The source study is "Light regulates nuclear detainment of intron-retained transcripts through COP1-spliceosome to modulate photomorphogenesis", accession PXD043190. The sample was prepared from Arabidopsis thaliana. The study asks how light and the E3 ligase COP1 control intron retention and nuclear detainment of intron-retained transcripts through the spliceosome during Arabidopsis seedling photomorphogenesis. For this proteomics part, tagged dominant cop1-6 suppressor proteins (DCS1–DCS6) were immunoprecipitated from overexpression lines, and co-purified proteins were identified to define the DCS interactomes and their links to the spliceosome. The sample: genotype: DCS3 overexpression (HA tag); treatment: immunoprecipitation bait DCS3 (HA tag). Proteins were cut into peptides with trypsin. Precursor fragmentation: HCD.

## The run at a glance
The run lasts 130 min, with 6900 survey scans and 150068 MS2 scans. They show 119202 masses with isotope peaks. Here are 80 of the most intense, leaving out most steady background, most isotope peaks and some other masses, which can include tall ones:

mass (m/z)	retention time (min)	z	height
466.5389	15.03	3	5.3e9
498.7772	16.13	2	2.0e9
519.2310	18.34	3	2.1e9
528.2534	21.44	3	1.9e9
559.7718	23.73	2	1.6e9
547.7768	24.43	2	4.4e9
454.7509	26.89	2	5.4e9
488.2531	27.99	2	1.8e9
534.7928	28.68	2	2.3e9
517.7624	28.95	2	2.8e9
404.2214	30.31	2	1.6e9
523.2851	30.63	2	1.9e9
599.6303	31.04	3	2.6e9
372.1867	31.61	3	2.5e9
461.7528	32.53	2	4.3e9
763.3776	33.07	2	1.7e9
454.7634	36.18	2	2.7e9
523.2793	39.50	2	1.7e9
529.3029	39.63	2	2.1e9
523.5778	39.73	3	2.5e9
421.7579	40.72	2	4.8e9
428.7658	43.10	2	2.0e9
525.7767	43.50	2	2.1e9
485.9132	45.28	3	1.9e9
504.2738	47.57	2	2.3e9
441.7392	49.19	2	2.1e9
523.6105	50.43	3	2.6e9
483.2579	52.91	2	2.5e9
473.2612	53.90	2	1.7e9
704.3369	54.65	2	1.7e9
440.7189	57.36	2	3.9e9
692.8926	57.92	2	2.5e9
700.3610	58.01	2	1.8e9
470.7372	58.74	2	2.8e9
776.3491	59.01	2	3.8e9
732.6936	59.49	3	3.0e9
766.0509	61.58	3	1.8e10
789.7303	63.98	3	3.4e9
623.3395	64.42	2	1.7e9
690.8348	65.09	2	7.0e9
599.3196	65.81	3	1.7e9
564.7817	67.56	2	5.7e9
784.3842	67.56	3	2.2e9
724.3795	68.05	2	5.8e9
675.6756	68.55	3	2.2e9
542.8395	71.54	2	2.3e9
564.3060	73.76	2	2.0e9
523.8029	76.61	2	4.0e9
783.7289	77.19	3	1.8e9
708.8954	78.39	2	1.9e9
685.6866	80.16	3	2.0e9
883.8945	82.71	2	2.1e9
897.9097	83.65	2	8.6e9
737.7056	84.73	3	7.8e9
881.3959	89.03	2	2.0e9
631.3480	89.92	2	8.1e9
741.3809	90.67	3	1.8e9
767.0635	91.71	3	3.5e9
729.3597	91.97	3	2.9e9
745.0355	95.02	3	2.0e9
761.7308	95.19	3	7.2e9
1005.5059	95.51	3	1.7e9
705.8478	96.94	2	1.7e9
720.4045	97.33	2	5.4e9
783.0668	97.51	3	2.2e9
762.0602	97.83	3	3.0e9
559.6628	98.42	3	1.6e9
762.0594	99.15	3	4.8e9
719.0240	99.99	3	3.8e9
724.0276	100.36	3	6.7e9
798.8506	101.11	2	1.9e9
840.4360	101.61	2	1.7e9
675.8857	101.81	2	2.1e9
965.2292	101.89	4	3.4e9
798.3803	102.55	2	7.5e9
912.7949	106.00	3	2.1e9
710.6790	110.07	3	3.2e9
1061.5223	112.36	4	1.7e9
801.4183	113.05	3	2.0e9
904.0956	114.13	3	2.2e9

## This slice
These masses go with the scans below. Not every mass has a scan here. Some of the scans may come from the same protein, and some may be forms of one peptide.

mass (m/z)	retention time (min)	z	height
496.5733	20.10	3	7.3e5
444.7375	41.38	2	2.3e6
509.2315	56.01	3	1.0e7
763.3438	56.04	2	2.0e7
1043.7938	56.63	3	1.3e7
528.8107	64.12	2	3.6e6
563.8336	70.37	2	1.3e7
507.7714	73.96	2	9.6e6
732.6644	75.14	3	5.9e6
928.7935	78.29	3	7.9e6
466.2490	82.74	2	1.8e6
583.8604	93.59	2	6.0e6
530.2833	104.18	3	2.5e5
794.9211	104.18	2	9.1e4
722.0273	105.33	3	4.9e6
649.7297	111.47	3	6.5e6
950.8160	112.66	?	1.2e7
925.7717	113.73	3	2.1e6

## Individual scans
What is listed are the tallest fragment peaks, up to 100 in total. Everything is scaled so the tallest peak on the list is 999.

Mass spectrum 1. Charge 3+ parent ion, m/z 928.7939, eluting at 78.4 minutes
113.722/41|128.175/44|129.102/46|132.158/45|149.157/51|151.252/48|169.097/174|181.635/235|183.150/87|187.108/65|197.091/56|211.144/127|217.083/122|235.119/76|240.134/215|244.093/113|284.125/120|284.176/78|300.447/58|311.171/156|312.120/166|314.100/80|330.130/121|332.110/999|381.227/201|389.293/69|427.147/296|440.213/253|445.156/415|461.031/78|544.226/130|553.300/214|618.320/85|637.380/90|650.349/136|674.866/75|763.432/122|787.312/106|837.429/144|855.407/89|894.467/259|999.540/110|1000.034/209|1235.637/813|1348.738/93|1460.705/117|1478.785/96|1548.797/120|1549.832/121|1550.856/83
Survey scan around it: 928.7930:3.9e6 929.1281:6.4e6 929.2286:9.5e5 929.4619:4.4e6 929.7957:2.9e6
Explained peaks: 129.102 y1-H2O, 169.097 internal PA, 183.150 internal PL-CO, 187.108 a2, 197.091 b2-H2O, 211.144 internal PL, 217.083 internal TD, 235.119 internal PH, 240.134 internal PAA, 244.093 internal NE, 284.176 y2, 311.171 internal PAAA, 312.120 b3-H2O, 314.100 internal TDD-H2O, 330.130 b3, 332.110 internal TDD, 381.227 y3, 427.147 b4-H2O, 440.213 internal VNEP, 445.156 b4, 544.226 b5, 553.300 internal PAAAEL, 618.320 y11++, 637.380 y5, 674.866 y12++, 787.312 b7, 837.429 y16-NH3++, 894.467 y17++, 999.540 y19++, 1000.034 y19++ 13C, 1235.637 y11, 1348.738 y12, 1548.797 y14
Top hit: (ac)-ATDDVNEPLPAAAELPATEAEKQPHK (prob. 90%)

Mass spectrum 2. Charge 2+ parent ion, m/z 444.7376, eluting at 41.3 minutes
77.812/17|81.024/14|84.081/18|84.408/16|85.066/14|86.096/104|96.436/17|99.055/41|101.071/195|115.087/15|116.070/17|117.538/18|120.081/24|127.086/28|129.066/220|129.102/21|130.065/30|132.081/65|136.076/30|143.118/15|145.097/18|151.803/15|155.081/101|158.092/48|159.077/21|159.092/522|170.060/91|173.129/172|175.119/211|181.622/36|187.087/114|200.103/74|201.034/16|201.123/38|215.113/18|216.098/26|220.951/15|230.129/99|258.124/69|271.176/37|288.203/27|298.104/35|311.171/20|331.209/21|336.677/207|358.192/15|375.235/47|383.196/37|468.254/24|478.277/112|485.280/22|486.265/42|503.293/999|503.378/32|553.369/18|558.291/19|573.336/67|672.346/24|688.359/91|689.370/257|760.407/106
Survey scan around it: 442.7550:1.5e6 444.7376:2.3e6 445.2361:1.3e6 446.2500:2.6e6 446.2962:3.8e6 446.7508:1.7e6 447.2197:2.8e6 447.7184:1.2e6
Explained peaks: 86.096 immonium L/I, 101.071 a2, 129.066 b2, 158.092 y1-NH3, 159.077 internal AS, 159.092 immonium W, 173.129 internal SL-CO, 175.119 y1, 200.103 b3, 201.123 internal SL, 216.098 internal GAS, 230.129 internal AW-CO, 258.124 internal AW, 271.176 y2-NH3, 288.203 y2, 336.677 y6-NH3++, 375.235 y3, 485.280 y5-H2O, 486.265 y5-NH3, 503.293 y5, 672.346 y6-NH3, 689.370 y6, 760.407 y7
Top hit: GAAWGASLR (prob. 99%)

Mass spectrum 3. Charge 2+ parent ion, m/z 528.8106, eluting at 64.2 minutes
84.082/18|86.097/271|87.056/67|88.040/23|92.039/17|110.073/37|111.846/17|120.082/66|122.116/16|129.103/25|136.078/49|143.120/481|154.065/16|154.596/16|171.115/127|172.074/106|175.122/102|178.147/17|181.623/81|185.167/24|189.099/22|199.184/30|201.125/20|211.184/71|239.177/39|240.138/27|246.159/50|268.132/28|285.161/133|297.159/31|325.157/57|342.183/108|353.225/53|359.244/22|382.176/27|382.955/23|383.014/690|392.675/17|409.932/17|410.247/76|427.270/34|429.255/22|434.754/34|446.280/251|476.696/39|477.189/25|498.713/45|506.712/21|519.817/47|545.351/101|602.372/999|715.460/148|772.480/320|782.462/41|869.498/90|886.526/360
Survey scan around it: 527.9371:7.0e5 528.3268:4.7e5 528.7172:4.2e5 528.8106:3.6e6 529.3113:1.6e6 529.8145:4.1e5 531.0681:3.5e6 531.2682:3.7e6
Explained peaks: 86.097 immonium L/I, 87.056 immonium N, 143.120 a2, 171.115 b2, 172.074 internal NG, 175.122 y1, 201.125 internal SL, 246.159 y2, 268.132 b3-NH3, 285.161 b3, 325.157 b4-NH3, 342.183 b4, 359.244 y3, 429.255 y4-NH3, 446.280 y4, 519.817 prec-H2O++, 545.351 y5, 602.372 y6, 715.460 y7, 772.480 y8, 869.498 y9-NH3, 886.526 y9
Top hit: GINGLGVSLAR (prob. 99%)

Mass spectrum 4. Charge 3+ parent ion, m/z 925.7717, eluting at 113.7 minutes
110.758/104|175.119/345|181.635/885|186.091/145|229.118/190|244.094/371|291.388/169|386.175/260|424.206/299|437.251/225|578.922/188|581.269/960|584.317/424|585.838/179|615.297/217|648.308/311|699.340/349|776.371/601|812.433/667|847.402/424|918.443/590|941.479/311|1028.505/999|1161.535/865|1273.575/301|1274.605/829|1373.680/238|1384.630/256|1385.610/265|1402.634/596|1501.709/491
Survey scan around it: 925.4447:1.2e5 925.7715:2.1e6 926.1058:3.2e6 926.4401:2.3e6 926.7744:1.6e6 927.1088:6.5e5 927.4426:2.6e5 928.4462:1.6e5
Explained peaks: 175.119 y1, 229.118 internal VE, 244.094 internal NE, 386.175 b3, 424.206 b7++, 437.251 y3, 581.269 b10++, 584.317 y4, 648.308 b5, 699.340 y5, 776.371 b6, 812.433 y6, 847.402 b7, 918.443 b8, 941.479 y7, 1028.505 y8, 1161.535 b10, 1273.575 y10, 1274.605 b11, 1373.680 b12, 1384.630 y11-H2O, 1385.610 y11-NH3, 1402.634 y11, 1501.709 y12
Top hit: RNDYVQAANELVENMSELDFYVR (prob. 99%)

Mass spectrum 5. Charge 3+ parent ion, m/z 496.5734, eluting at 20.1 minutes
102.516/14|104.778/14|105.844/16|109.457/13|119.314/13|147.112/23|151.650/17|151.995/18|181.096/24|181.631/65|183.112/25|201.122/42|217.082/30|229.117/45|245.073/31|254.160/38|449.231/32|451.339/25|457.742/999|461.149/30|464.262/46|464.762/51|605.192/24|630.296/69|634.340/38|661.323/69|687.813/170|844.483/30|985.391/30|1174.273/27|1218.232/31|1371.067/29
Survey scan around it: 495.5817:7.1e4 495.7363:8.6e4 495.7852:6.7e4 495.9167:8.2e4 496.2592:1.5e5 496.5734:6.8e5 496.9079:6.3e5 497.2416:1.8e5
Explained peaks: 201.122 a2, 217.082 internal TD, 229.117 b2, 245.073 internal DE, 254.160 internal PR, 449.231 y9-NH3++, 457.742 y9++, 461.149 internal DETD, 630.296 y12++, 661.323 y7, 687.813 y13++
Top hit: IDETDPRPSSSAGR (prob. 90%)

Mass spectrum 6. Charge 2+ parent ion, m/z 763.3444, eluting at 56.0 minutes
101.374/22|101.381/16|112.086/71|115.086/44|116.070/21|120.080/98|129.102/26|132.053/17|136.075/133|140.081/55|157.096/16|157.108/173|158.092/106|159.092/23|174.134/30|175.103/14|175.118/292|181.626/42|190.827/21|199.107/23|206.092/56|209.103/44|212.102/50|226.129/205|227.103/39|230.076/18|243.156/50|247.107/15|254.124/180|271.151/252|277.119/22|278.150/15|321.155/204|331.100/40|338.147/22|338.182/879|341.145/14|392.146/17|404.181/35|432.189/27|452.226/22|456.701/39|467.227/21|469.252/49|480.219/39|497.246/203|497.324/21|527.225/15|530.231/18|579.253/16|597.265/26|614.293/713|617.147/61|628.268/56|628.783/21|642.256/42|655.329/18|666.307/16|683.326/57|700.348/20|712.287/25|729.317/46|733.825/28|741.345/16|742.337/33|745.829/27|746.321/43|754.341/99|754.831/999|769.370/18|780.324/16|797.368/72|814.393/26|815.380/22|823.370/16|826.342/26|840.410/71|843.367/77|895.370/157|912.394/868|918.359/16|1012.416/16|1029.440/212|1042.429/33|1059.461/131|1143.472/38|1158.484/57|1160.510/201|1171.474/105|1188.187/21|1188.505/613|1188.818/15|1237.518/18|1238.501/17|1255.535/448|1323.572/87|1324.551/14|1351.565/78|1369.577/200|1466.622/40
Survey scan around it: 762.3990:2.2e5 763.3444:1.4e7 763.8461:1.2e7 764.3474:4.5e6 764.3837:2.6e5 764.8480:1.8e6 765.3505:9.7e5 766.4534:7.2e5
Explained peaks: 112.086 immonium R-NH3, 120.080 immonium F, 136.075 immonium Y, 157.108 y1-H2O, 158.092 y1-NH3, 159.092 immonium W, 175.118 y1, 199.107 internal PE-CO, 212.102 internal NP, 227.103 internal PE, 230.076 internal ND, 243.156 a2, 254.124 b2-NH3, 271.151 b2, 277.119 internal FE, 321.155 y2-NH3, 338.182 y2, 341.145 internal NPE, 392.146 internal DFE, 456.701 b7++, 467.227 y3, 469.252 a4, 480.219 b4-NH3, 497.246 b4, 527.225 internal NPEW, 530.231 b8++, 597.265 y4-NH3, 614.293 y4, 628.268 y9++, 655.329 a5, 683.326 b5, 712.287 y5-NH3, 729.317 y5, 754.341 prec-H2O++, 754.831 prec-NH3++, 769.370 a6, 797.368 b6, 826.342 y6-NH3, 843.367 y6, 895.370 b7-NH3, 912.394 b7, 1012.416 y7-NH3, 1029.440 y7, 1042.429 b8-NH3, 1059.461 b8, 1158.484 y8, 1160.510 a9, 1171.474 b9-NH3, 1188.505 b9, 1237.518 y9-H2O, 1238.501 y9-NH3, 1255.535 y9, 1323.572 a10, 1351.565 b10, 1369.577 y10
Top hit: RNPEWNDFEYR (prob. 99%)

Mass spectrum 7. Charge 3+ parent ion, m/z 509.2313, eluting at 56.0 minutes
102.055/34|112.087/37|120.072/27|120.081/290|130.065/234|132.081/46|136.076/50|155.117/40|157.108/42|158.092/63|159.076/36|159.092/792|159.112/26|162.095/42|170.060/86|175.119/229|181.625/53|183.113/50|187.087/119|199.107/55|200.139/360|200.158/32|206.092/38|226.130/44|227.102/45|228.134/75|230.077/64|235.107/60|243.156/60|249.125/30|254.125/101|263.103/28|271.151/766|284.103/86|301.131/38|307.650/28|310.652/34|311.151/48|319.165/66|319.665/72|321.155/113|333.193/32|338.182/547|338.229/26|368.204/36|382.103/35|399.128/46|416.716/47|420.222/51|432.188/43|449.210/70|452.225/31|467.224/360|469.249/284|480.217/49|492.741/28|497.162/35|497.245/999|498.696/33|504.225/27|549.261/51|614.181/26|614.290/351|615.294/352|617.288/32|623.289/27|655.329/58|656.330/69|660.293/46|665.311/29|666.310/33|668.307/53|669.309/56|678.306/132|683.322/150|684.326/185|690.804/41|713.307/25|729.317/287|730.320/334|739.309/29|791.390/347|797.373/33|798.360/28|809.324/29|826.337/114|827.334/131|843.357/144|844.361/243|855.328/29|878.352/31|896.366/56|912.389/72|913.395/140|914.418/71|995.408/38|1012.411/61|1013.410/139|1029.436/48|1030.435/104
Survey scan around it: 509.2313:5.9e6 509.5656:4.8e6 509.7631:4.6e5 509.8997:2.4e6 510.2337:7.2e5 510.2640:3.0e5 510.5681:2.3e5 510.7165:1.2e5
The same neutral mass as scan 6, at another charge and at about the same time. Recurring here: that scan's b7, y1, y2, y3, y4, y5, y6 and y7.
Explained peaks: 102.055 immonium E, 112.087 immonium R-NH3, 120.081 immonium F, 136.076 immonium Y, 157.108 y1-H2O, 158.092 y1-NH3, 159.092 immonium W, 175.119 y1, 199.107 internal PE-CO, 227.102 internal PE, 230.077 internal ND, 235.107 internal DF-CO, 243.156 a2, 249.125 b4++, 254.125 b2-NH3, 263.103 internal DF, 271.151 b2, 301.131 internal WN, 307.650 y4++, 321.155 y2-NH3, 338.182 y2, 368.204 b3, 449.210 y3-H2O, 467.224 y3, 469.249 a4, 480.217 b4-NH3, 497.245 b4, 614.290 y4, 655.329 a5, 665.311 b5-H2O, 683.322 b5, 729.317 y5, 797.373 b6, 826.337 y6-NH3, 843.357 y6, 912.389 b7, 1012.411 y7-NH3, 1029.436 y7
Top hit: RNPEWNDFEYR (prob. 99%)

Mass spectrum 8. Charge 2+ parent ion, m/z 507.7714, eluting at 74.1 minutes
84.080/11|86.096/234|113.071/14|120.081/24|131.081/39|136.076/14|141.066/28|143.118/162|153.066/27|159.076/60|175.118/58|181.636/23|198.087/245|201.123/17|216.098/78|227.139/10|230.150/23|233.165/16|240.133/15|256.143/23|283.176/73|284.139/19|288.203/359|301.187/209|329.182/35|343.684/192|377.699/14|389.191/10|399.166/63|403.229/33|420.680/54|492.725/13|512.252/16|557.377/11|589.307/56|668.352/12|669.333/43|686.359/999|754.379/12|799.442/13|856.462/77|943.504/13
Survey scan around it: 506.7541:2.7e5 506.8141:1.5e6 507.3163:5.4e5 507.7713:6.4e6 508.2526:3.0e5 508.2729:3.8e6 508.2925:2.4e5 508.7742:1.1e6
Explained peaks: 86.096 immonium L/I, 131.081 a2, 141.066 b2-H2O, 159.076 b2, 175.118 y1, 198.087 b3-H2O, 216.098 b3, 256.143 internal PW-CO, 284.139 internal PW, 288.203 y2, 301.187 a4, 329.182 b4, 343.684 y5++, 399.166 internal PWD, 403.229 y3, 512.252 internal IPWD, 589.307 y4, 668.352 y5-H2O, 669.333 y5-NH3, 686.359 y5, 799.442 y6, 856.462 y7, 943.504 y8
Top hit: ASGIPWDLR (prob. 99%)

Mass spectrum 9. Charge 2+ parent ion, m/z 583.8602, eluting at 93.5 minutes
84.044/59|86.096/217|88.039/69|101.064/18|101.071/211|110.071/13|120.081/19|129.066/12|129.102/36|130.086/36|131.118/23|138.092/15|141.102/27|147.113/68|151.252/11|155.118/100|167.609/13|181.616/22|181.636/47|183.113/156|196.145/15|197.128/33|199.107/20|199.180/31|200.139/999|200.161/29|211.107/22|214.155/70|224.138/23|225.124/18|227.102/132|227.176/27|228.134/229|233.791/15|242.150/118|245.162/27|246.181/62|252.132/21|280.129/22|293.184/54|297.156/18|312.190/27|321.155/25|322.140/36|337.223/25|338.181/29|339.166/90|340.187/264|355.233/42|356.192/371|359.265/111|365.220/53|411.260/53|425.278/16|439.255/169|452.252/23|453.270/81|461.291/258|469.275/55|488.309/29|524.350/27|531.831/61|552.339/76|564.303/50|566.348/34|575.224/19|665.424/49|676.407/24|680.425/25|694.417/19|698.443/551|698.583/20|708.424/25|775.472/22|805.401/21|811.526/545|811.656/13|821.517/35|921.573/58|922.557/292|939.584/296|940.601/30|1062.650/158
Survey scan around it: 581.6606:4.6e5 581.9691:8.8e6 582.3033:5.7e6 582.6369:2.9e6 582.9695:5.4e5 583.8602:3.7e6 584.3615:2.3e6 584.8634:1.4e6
Explained peaks: 84.044 immonium E-H2O, 86.096 immonium L/I, 101.071 immonium Q, 129.102 y1-H2O, 130.086 y1-NH3, 147.113 y1, 199.107 internal PE-CO, 199.180 internal IL-CO, 200.139 a2, 211.107 b2-NH3, 214.155 internal LQ-CO, 227.102 internal PE, 227.176 internal IL, 228.134 b2, 242.150 internal LQ, 246.181 y2, 293.184 y5++, 338.181 b3-H2O, 339.166 b3-NH3, 340.187 internal LPE, 355.233 internal LQI, 356.192 b3, 359.265 y3, 439.255 internal PELV, 452.252 b4-NH3, 453.270 internal ILPE, 461.291 y8-H2O++, 469.275 b4, 488.309 y4, 698.443 y6, 811.526 y7, 921.573 y8-H2O, 922.557 y8-NH3, 939.584 y8
Top hit: NLQILPELVK (prob. 99%)

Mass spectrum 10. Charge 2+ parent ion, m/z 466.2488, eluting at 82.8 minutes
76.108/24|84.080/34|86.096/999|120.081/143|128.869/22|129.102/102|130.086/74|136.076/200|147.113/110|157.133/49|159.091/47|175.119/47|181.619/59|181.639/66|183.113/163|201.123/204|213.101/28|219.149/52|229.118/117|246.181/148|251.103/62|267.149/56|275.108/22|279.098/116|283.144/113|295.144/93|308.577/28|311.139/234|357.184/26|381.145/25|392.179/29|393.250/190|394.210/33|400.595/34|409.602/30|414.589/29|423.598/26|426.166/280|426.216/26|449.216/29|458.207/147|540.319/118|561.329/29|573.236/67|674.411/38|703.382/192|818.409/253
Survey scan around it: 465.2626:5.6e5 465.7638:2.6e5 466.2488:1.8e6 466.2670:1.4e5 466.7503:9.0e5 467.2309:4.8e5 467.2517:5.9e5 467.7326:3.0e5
Explained peaks: 84.080 immonium K-NH3, 86.096 immonium L/I, 120.081 immonium F, 129.102 y1-H2O, 130.086 y1-NH3, 136.076 immonium Y, 147.113 y1, 201.123 a2, 229.118 b2, 246.181 y2, 251.103 internal DY-CO, 267.149 internal FF-CO, 279.098 internal DY, 283.144 internal YF-CO, 295.144 internal FF, 311.139 internal YF, 392.179 b3, 393.250 y3, 394.210 internal FFV, 426.166 internal DYF, 458.207 internal YFF, 540.319 y4, 573.236 internal DYFF, 703.382 y5, 818.409 y6
Top hit: LDYFFVK (prob. 99%)

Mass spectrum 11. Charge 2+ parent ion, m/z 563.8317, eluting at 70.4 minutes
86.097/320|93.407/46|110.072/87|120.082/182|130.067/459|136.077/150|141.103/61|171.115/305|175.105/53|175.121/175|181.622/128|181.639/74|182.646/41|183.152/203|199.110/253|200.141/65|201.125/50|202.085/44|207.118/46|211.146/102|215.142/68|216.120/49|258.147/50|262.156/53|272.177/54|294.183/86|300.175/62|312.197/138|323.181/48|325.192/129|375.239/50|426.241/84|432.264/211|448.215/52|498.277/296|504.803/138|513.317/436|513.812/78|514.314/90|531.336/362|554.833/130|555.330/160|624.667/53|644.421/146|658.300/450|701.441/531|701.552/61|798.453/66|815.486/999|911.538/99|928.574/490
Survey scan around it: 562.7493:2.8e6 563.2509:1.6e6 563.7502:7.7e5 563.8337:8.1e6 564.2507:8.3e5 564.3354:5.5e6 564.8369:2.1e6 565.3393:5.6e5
Explained peaks: no assignments
Top hit: no confident match

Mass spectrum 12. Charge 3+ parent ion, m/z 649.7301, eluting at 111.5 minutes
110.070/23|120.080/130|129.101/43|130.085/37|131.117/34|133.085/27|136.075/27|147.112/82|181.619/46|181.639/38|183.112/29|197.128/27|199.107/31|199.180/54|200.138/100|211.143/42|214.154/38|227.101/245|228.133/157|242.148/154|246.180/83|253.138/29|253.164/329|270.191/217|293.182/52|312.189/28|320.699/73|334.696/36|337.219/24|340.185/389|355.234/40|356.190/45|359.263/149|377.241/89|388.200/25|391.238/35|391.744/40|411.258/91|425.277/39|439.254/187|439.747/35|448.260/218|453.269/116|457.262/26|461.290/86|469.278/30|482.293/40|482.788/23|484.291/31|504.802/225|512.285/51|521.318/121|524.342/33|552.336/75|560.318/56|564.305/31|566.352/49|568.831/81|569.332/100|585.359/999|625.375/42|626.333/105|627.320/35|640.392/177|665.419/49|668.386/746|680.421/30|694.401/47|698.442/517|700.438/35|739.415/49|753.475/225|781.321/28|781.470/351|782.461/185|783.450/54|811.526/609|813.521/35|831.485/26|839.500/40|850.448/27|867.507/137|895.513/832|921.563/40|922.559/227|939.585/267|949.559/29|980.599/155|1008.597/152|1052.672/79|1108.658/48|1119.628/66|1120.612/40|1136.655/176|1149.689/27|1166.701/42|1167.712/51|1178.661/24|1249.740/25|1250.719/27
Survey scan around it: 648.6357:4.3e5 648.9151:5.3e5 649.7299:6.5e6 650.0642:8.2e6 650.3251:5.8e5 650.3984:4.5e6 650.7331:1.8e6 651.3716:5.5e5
Against scan 9, the neutral mass is about 780.46 Da heavier. The peaks in common include scan 9's y1, y2, y3, y5++, y6, y7 and y8. Shifted by that mass: that scan's b2 to 1008.597 (b9 here), b3 to 1136.655 (b10 here), b4 to 1249.740 (b11 here).
Explained peaks: 120.080 immonium F, 129.101 y1-H2O, 130.085 y1-NH3, 147.112 y1, 199.107 internal PE-CO, 200.138 internal IN-CO, 211.143 internal LP, 214.154 internal LQ-CO, 227.101 internal PE, 228.133 internal IN, 242.148 internal LQ, 246.180 y2, 253.164 b2-NH3, 270.191 b2, 293.182 y5++, 334.696 b6++, 340.185 internal LPE, 355.234 internal LQI, 356.190 internal NLQ, 359.263 y3, 391.238 b7++, 439.254 b8-H2O++, 439.747 b8-NH3++, 448.260 b8++, 453.269 internal ILPE, 461.290 y8-H2O++, 469.278 internal INLQ, 504.802 b9++, 512.285 internal PPGFI, 521.318 b5, 560.318 b10-NH3++, 568.831 b10++, 569.332 b10++ 13C, 585.359 y5, 625.375 b11++, 626.333 internal PPGFIN, 640.392 a6, 668.386 b6, 698.442 y6, 753.475 a7, 781.470 b7, 782.461 y14-NH3++, 811.526 y7, 839.500 y15++, 895.513 b8, 922.559 y8-NH3, 939.585 y8, 980.599 a9, 1008.597 b9, 1052.672 y9, 1108.658 a10, 1119.628 b10-NH3, 1136.655 b10, 1149.689 y10-NH3, 1166.701 y10, 1167.712 y10 13C, 1249.740 b11
Top hit: IRPPGFINLQILPELVK (prob. 99%)

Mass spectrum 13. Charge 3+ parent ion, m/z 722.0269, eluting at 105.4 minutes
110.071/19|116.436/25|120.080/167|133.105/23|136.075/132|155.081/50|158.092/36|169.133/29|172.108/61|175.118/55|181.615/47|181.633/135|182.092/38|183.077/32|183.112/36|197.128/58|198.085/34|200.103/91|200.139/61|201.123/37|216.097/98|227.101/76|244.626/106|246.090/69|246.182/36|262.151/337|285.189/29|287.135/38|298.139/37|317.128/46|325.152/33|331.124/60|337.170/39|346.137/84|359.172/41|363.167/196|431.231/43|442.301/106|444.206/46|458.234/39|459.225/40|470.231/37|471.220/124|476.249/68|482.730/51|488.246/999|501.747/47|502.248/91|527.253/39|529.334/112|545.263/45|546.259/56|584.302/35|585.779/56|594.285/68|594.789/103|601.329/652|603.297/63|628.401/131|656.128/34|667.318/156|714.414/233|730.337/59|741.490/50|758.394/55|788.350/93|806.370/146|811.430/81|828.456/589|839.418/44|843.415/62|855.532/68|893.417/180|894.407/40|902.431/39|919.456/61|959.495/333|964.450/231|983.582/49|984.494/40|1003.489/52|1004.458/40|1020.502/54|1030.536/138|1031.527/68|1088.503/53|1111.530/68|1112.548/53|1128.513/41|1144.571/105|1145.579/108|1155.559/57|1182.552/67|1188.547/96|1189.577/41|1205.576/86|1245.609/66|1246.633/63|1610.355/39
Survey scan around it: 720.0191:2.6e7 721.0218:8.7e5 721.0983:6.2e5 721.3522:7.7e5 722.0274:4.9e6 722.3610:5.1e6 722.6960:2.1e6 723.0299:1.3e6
Explained peaks: 136.075 immonium Y, 158.092 y1-NH3, 172.108 a2, 175.118 y1, 182.092 b2-H2O, 183.077 b2-NH3, 183.112 internal LS-H2O, 198.085 internal SQ-H2O, 200.103 b2, 201.123 internal LS, 216.097 internal SQ, 227.101 internal PE, 244.626 y4++, 246.090 internal MN, 262.151 y2, 287.135 internal TNA, 317.128 internal NAM, 331.124 internal SQD, 346.137 b3-NH3, 359.172 internal MNI, 363.167 b3, 444.206 internal LSQD, 459.225 b4-NH3, 470.231 y4-H2O, 471.220 y4-NH3, 476.249 b4, 488.246 y4, 546.259 b5-NH3, 584.302 y5-NH3, 601.329 y5, 714.414 y6, 788.350 b7-H2O, 806.370 b7, 811.430 y7-NH3, 828.456 y7, 902.431 b8-NH3, 919.456 b8, 959.495 y8, 1020.502 b9, 1030.536 y9, 1144.571 y10, 1145.579 y10 13C, 1188.547 b11-NH3, 1205.576 b11
Top hit: QAYLSQDLTNAMNILPESR (prob. 99%)

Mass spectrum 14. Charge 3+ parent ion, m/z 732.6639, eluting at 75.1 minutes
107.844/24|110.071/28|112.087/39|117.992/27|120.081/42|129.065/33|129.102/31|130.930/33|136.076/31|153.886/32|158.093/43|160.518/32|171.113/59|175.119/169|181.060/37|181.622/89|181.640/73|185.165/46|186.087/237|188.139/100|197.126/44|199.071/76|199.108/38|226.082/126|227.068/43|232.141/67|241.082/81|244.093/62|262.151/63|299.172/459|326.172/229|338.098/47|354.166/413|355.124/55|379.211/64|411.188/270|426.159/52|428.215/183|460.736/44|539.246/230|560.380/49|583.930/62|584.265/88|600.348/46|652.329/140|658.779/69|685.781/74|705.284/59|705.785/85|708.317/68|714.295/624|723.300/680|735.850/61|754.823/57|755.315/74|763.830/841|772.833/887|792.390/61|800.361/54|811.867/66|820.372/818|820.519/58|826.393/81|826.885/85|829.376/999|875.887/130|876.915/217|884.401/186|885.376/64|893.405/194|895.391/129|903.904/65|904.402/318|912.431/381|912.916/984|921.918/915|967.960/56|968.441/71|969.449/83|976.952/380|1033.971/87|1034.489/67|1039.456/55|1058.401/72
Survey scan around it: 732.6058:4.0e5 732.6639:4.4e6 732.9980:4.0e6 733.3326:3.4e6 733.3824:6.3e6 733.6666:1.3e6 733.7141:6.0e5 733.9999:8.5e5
Explained peaks: no assignments
Top hit: unassigned

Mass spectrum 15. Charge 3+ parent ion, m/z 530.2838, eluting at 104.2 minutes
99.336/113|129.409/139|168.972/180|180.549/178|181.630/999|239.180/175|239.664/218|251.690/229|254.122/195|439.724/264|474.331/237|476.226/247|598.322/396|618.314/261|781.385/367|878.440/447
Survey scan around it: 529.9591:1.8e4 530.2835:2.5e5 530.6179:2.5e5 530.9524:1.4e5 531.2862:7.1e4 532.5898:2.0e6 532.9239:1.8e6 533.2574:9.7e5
Explained peaks: 439.724 y7++, 598.322 b7, 618.314 y5, 781.385 y6, 878.440 y7
Top hit: IGGIAADLPYGWIDK (prob. 90%)

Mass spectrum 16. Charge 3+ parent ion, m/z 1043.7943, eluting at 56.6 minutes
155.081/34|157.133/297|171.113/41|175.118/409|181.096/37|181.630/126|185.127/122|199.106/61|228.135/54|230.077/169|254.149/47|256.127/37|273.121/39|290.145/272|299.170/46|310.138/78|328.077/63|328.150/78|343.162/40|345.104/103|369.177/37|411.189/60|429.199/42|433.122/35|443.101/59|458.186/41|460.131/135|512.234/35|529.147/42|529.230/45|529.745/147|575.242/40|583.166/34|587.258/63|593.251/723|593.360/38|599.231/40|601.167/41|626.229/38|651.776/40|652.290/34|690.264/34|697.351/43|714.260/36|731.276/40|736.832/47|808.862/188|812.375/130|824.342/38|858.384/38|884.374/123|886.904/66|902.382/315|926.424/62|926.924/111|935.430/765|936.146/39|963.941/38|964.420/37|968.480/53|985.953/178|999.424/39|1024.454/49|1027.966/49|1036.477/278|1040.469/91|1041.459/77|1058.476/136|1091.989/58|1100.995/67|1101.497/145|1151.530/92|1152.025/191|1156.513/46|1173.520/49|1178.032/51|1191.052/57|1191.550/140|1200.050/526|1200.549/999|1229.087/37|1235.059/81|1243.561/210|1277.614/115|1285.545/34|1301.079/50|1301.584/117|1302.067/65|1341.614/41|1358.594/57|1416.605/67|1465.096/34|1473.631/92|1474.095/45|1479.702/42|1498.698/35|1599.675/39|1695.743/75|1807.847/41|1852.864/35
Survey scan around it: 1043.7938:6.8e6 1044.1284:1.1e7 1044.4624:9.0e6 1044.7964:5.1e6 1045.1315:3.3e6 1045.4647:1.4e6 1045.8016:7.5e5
Explained peaks: 155.081 internal PG, 157.133 a2, 171.113 internal AV, 175.118 y1, 181.096 internal PT-H2O, 185.127 b2, 199.106 internal PT, 228.135 internal LN, 230.077 internal ND, 254.149 internal PGV, 256.127 internal TPG, 273.121 y2-NH3, 290.145 y2, 299.170 b3, 310.138 internal PPD, 328.150 internal PTE, 343.162 internal LND, 345.104 internal NDD, 429.199 internal PTET, 433.122 internal DDDS, 458.186 internal LNDD, 460.131 internal NDDD, 529.230 b5, 529.745 y9++, 575.242 y5-H2O, 587.258 y10++, 593.251 y5, 651.776 y11++, 690.264 y6-H2O, 714.260 b7-NH3, 731.276 b7, 736.832 y13++, 808.862 y15++, 858.384 y16++, 884.374 y8-H2O, 886.904 y17++, 902.382 y8, 926.424 y18-H2O++, 926.924 y18-NH3++, 935.430 y18++, 985.953 y19++, 1027.966 y20-NH3++, 1036.477 y20++, 1040.469 y9-H2O, 1041.459 y9-NH3, 1058.476 y9, 1091.989 y21-H2O++, 1100.995 y21++, 1101.497 y21++ 13C, 1151.530 y22++, 1152.025 y22++ 13C, 1173.520 y10, 1191.052 y23-H2O++, 1191.550 y23-H2O++ 13C, 1200.050 y23++, 1200.549 y23++ 13C, 1235.059 y24-NH3++, 1243.561 y24++, 1301.079 y25++, 1301.584 y25++ 13C, 1358.594 y26++, 1599.675 y15-NH3
Top hit: ALNDDDSPTETTPGVGSAVEDRPPDSSEDR (prob. 99%)

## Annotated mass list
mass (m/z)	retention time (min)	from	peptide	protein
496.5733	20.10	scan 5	IDETDPRPSSSAGR	At3g01660 (Q9SS89)
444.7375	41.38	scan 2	GAAWGASLR	EIF(ISO)4E
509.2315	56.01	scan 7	RNPEWNDFEYR	ndhH
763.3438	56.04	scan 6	RNPEWNDFEYR	ndhH
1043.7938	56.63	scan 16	ALNDDDSPTETTPGVGSAVEDRPPDSSEDR	TATC
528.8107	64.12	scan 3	GINGLGVSLAR	GER3
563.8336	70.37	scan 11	no label	-
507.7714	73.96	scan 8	ASGIPWDLR	ndhH
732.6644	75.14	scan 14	no label	-
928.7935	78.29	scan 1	(ac)-ATDDVNEPLPAAAELPATEAEKQPHK	EIF(ISO)4E
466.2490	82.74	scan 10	LDYFFVK	At3g01660 (Q9SS89)
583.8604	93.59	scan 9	NLQILPELVK	ndhH
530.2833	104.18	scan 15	IGGIAADLPYGWIDK	ndhH
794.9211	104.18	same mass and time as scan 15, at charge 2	IGGIAADLPYGWIDK	ndhH
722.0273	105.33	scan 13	QAYLSQDLTNAMNILPESR	PNSL2
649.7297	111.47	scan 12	IRPPGFINLQILPELVK	ndhH
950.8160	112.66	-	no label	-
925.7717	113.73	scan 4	RNDYVQAANELVENMSELDFYVR	PNSL2

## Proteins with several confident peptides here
- Scans 1 and 2: 2 peptides of Eukaryotic translation initiation factor isoform 4E (EIF(ISO)4E, O04663). These scans cover residues 2-27 and 43-51 of its 198 residues.
- Scans 4 and 13: 2 peptides of Photosynthetic NDH subunit of lumenal location 2, chloroplastic (PNSL2, Q9XI73). These scans cover residues 123-164 of its 190 residues.
- Scans 5 and 10: 2 peptides of At3g01660 (At3g01660, Q9SS89). These scans cover residues 31-44 and 134-140 of its 273 residues.
- Scans 6, 7, 8, 9, 12 and 15: 5 peptides of NAD(P)H-quinone oxidoreductase subunit H, chloroplastic (ndhH, P56753). These scans cover residues 160-174, 226-234, 299-309 and 354-370 of its 393 residues.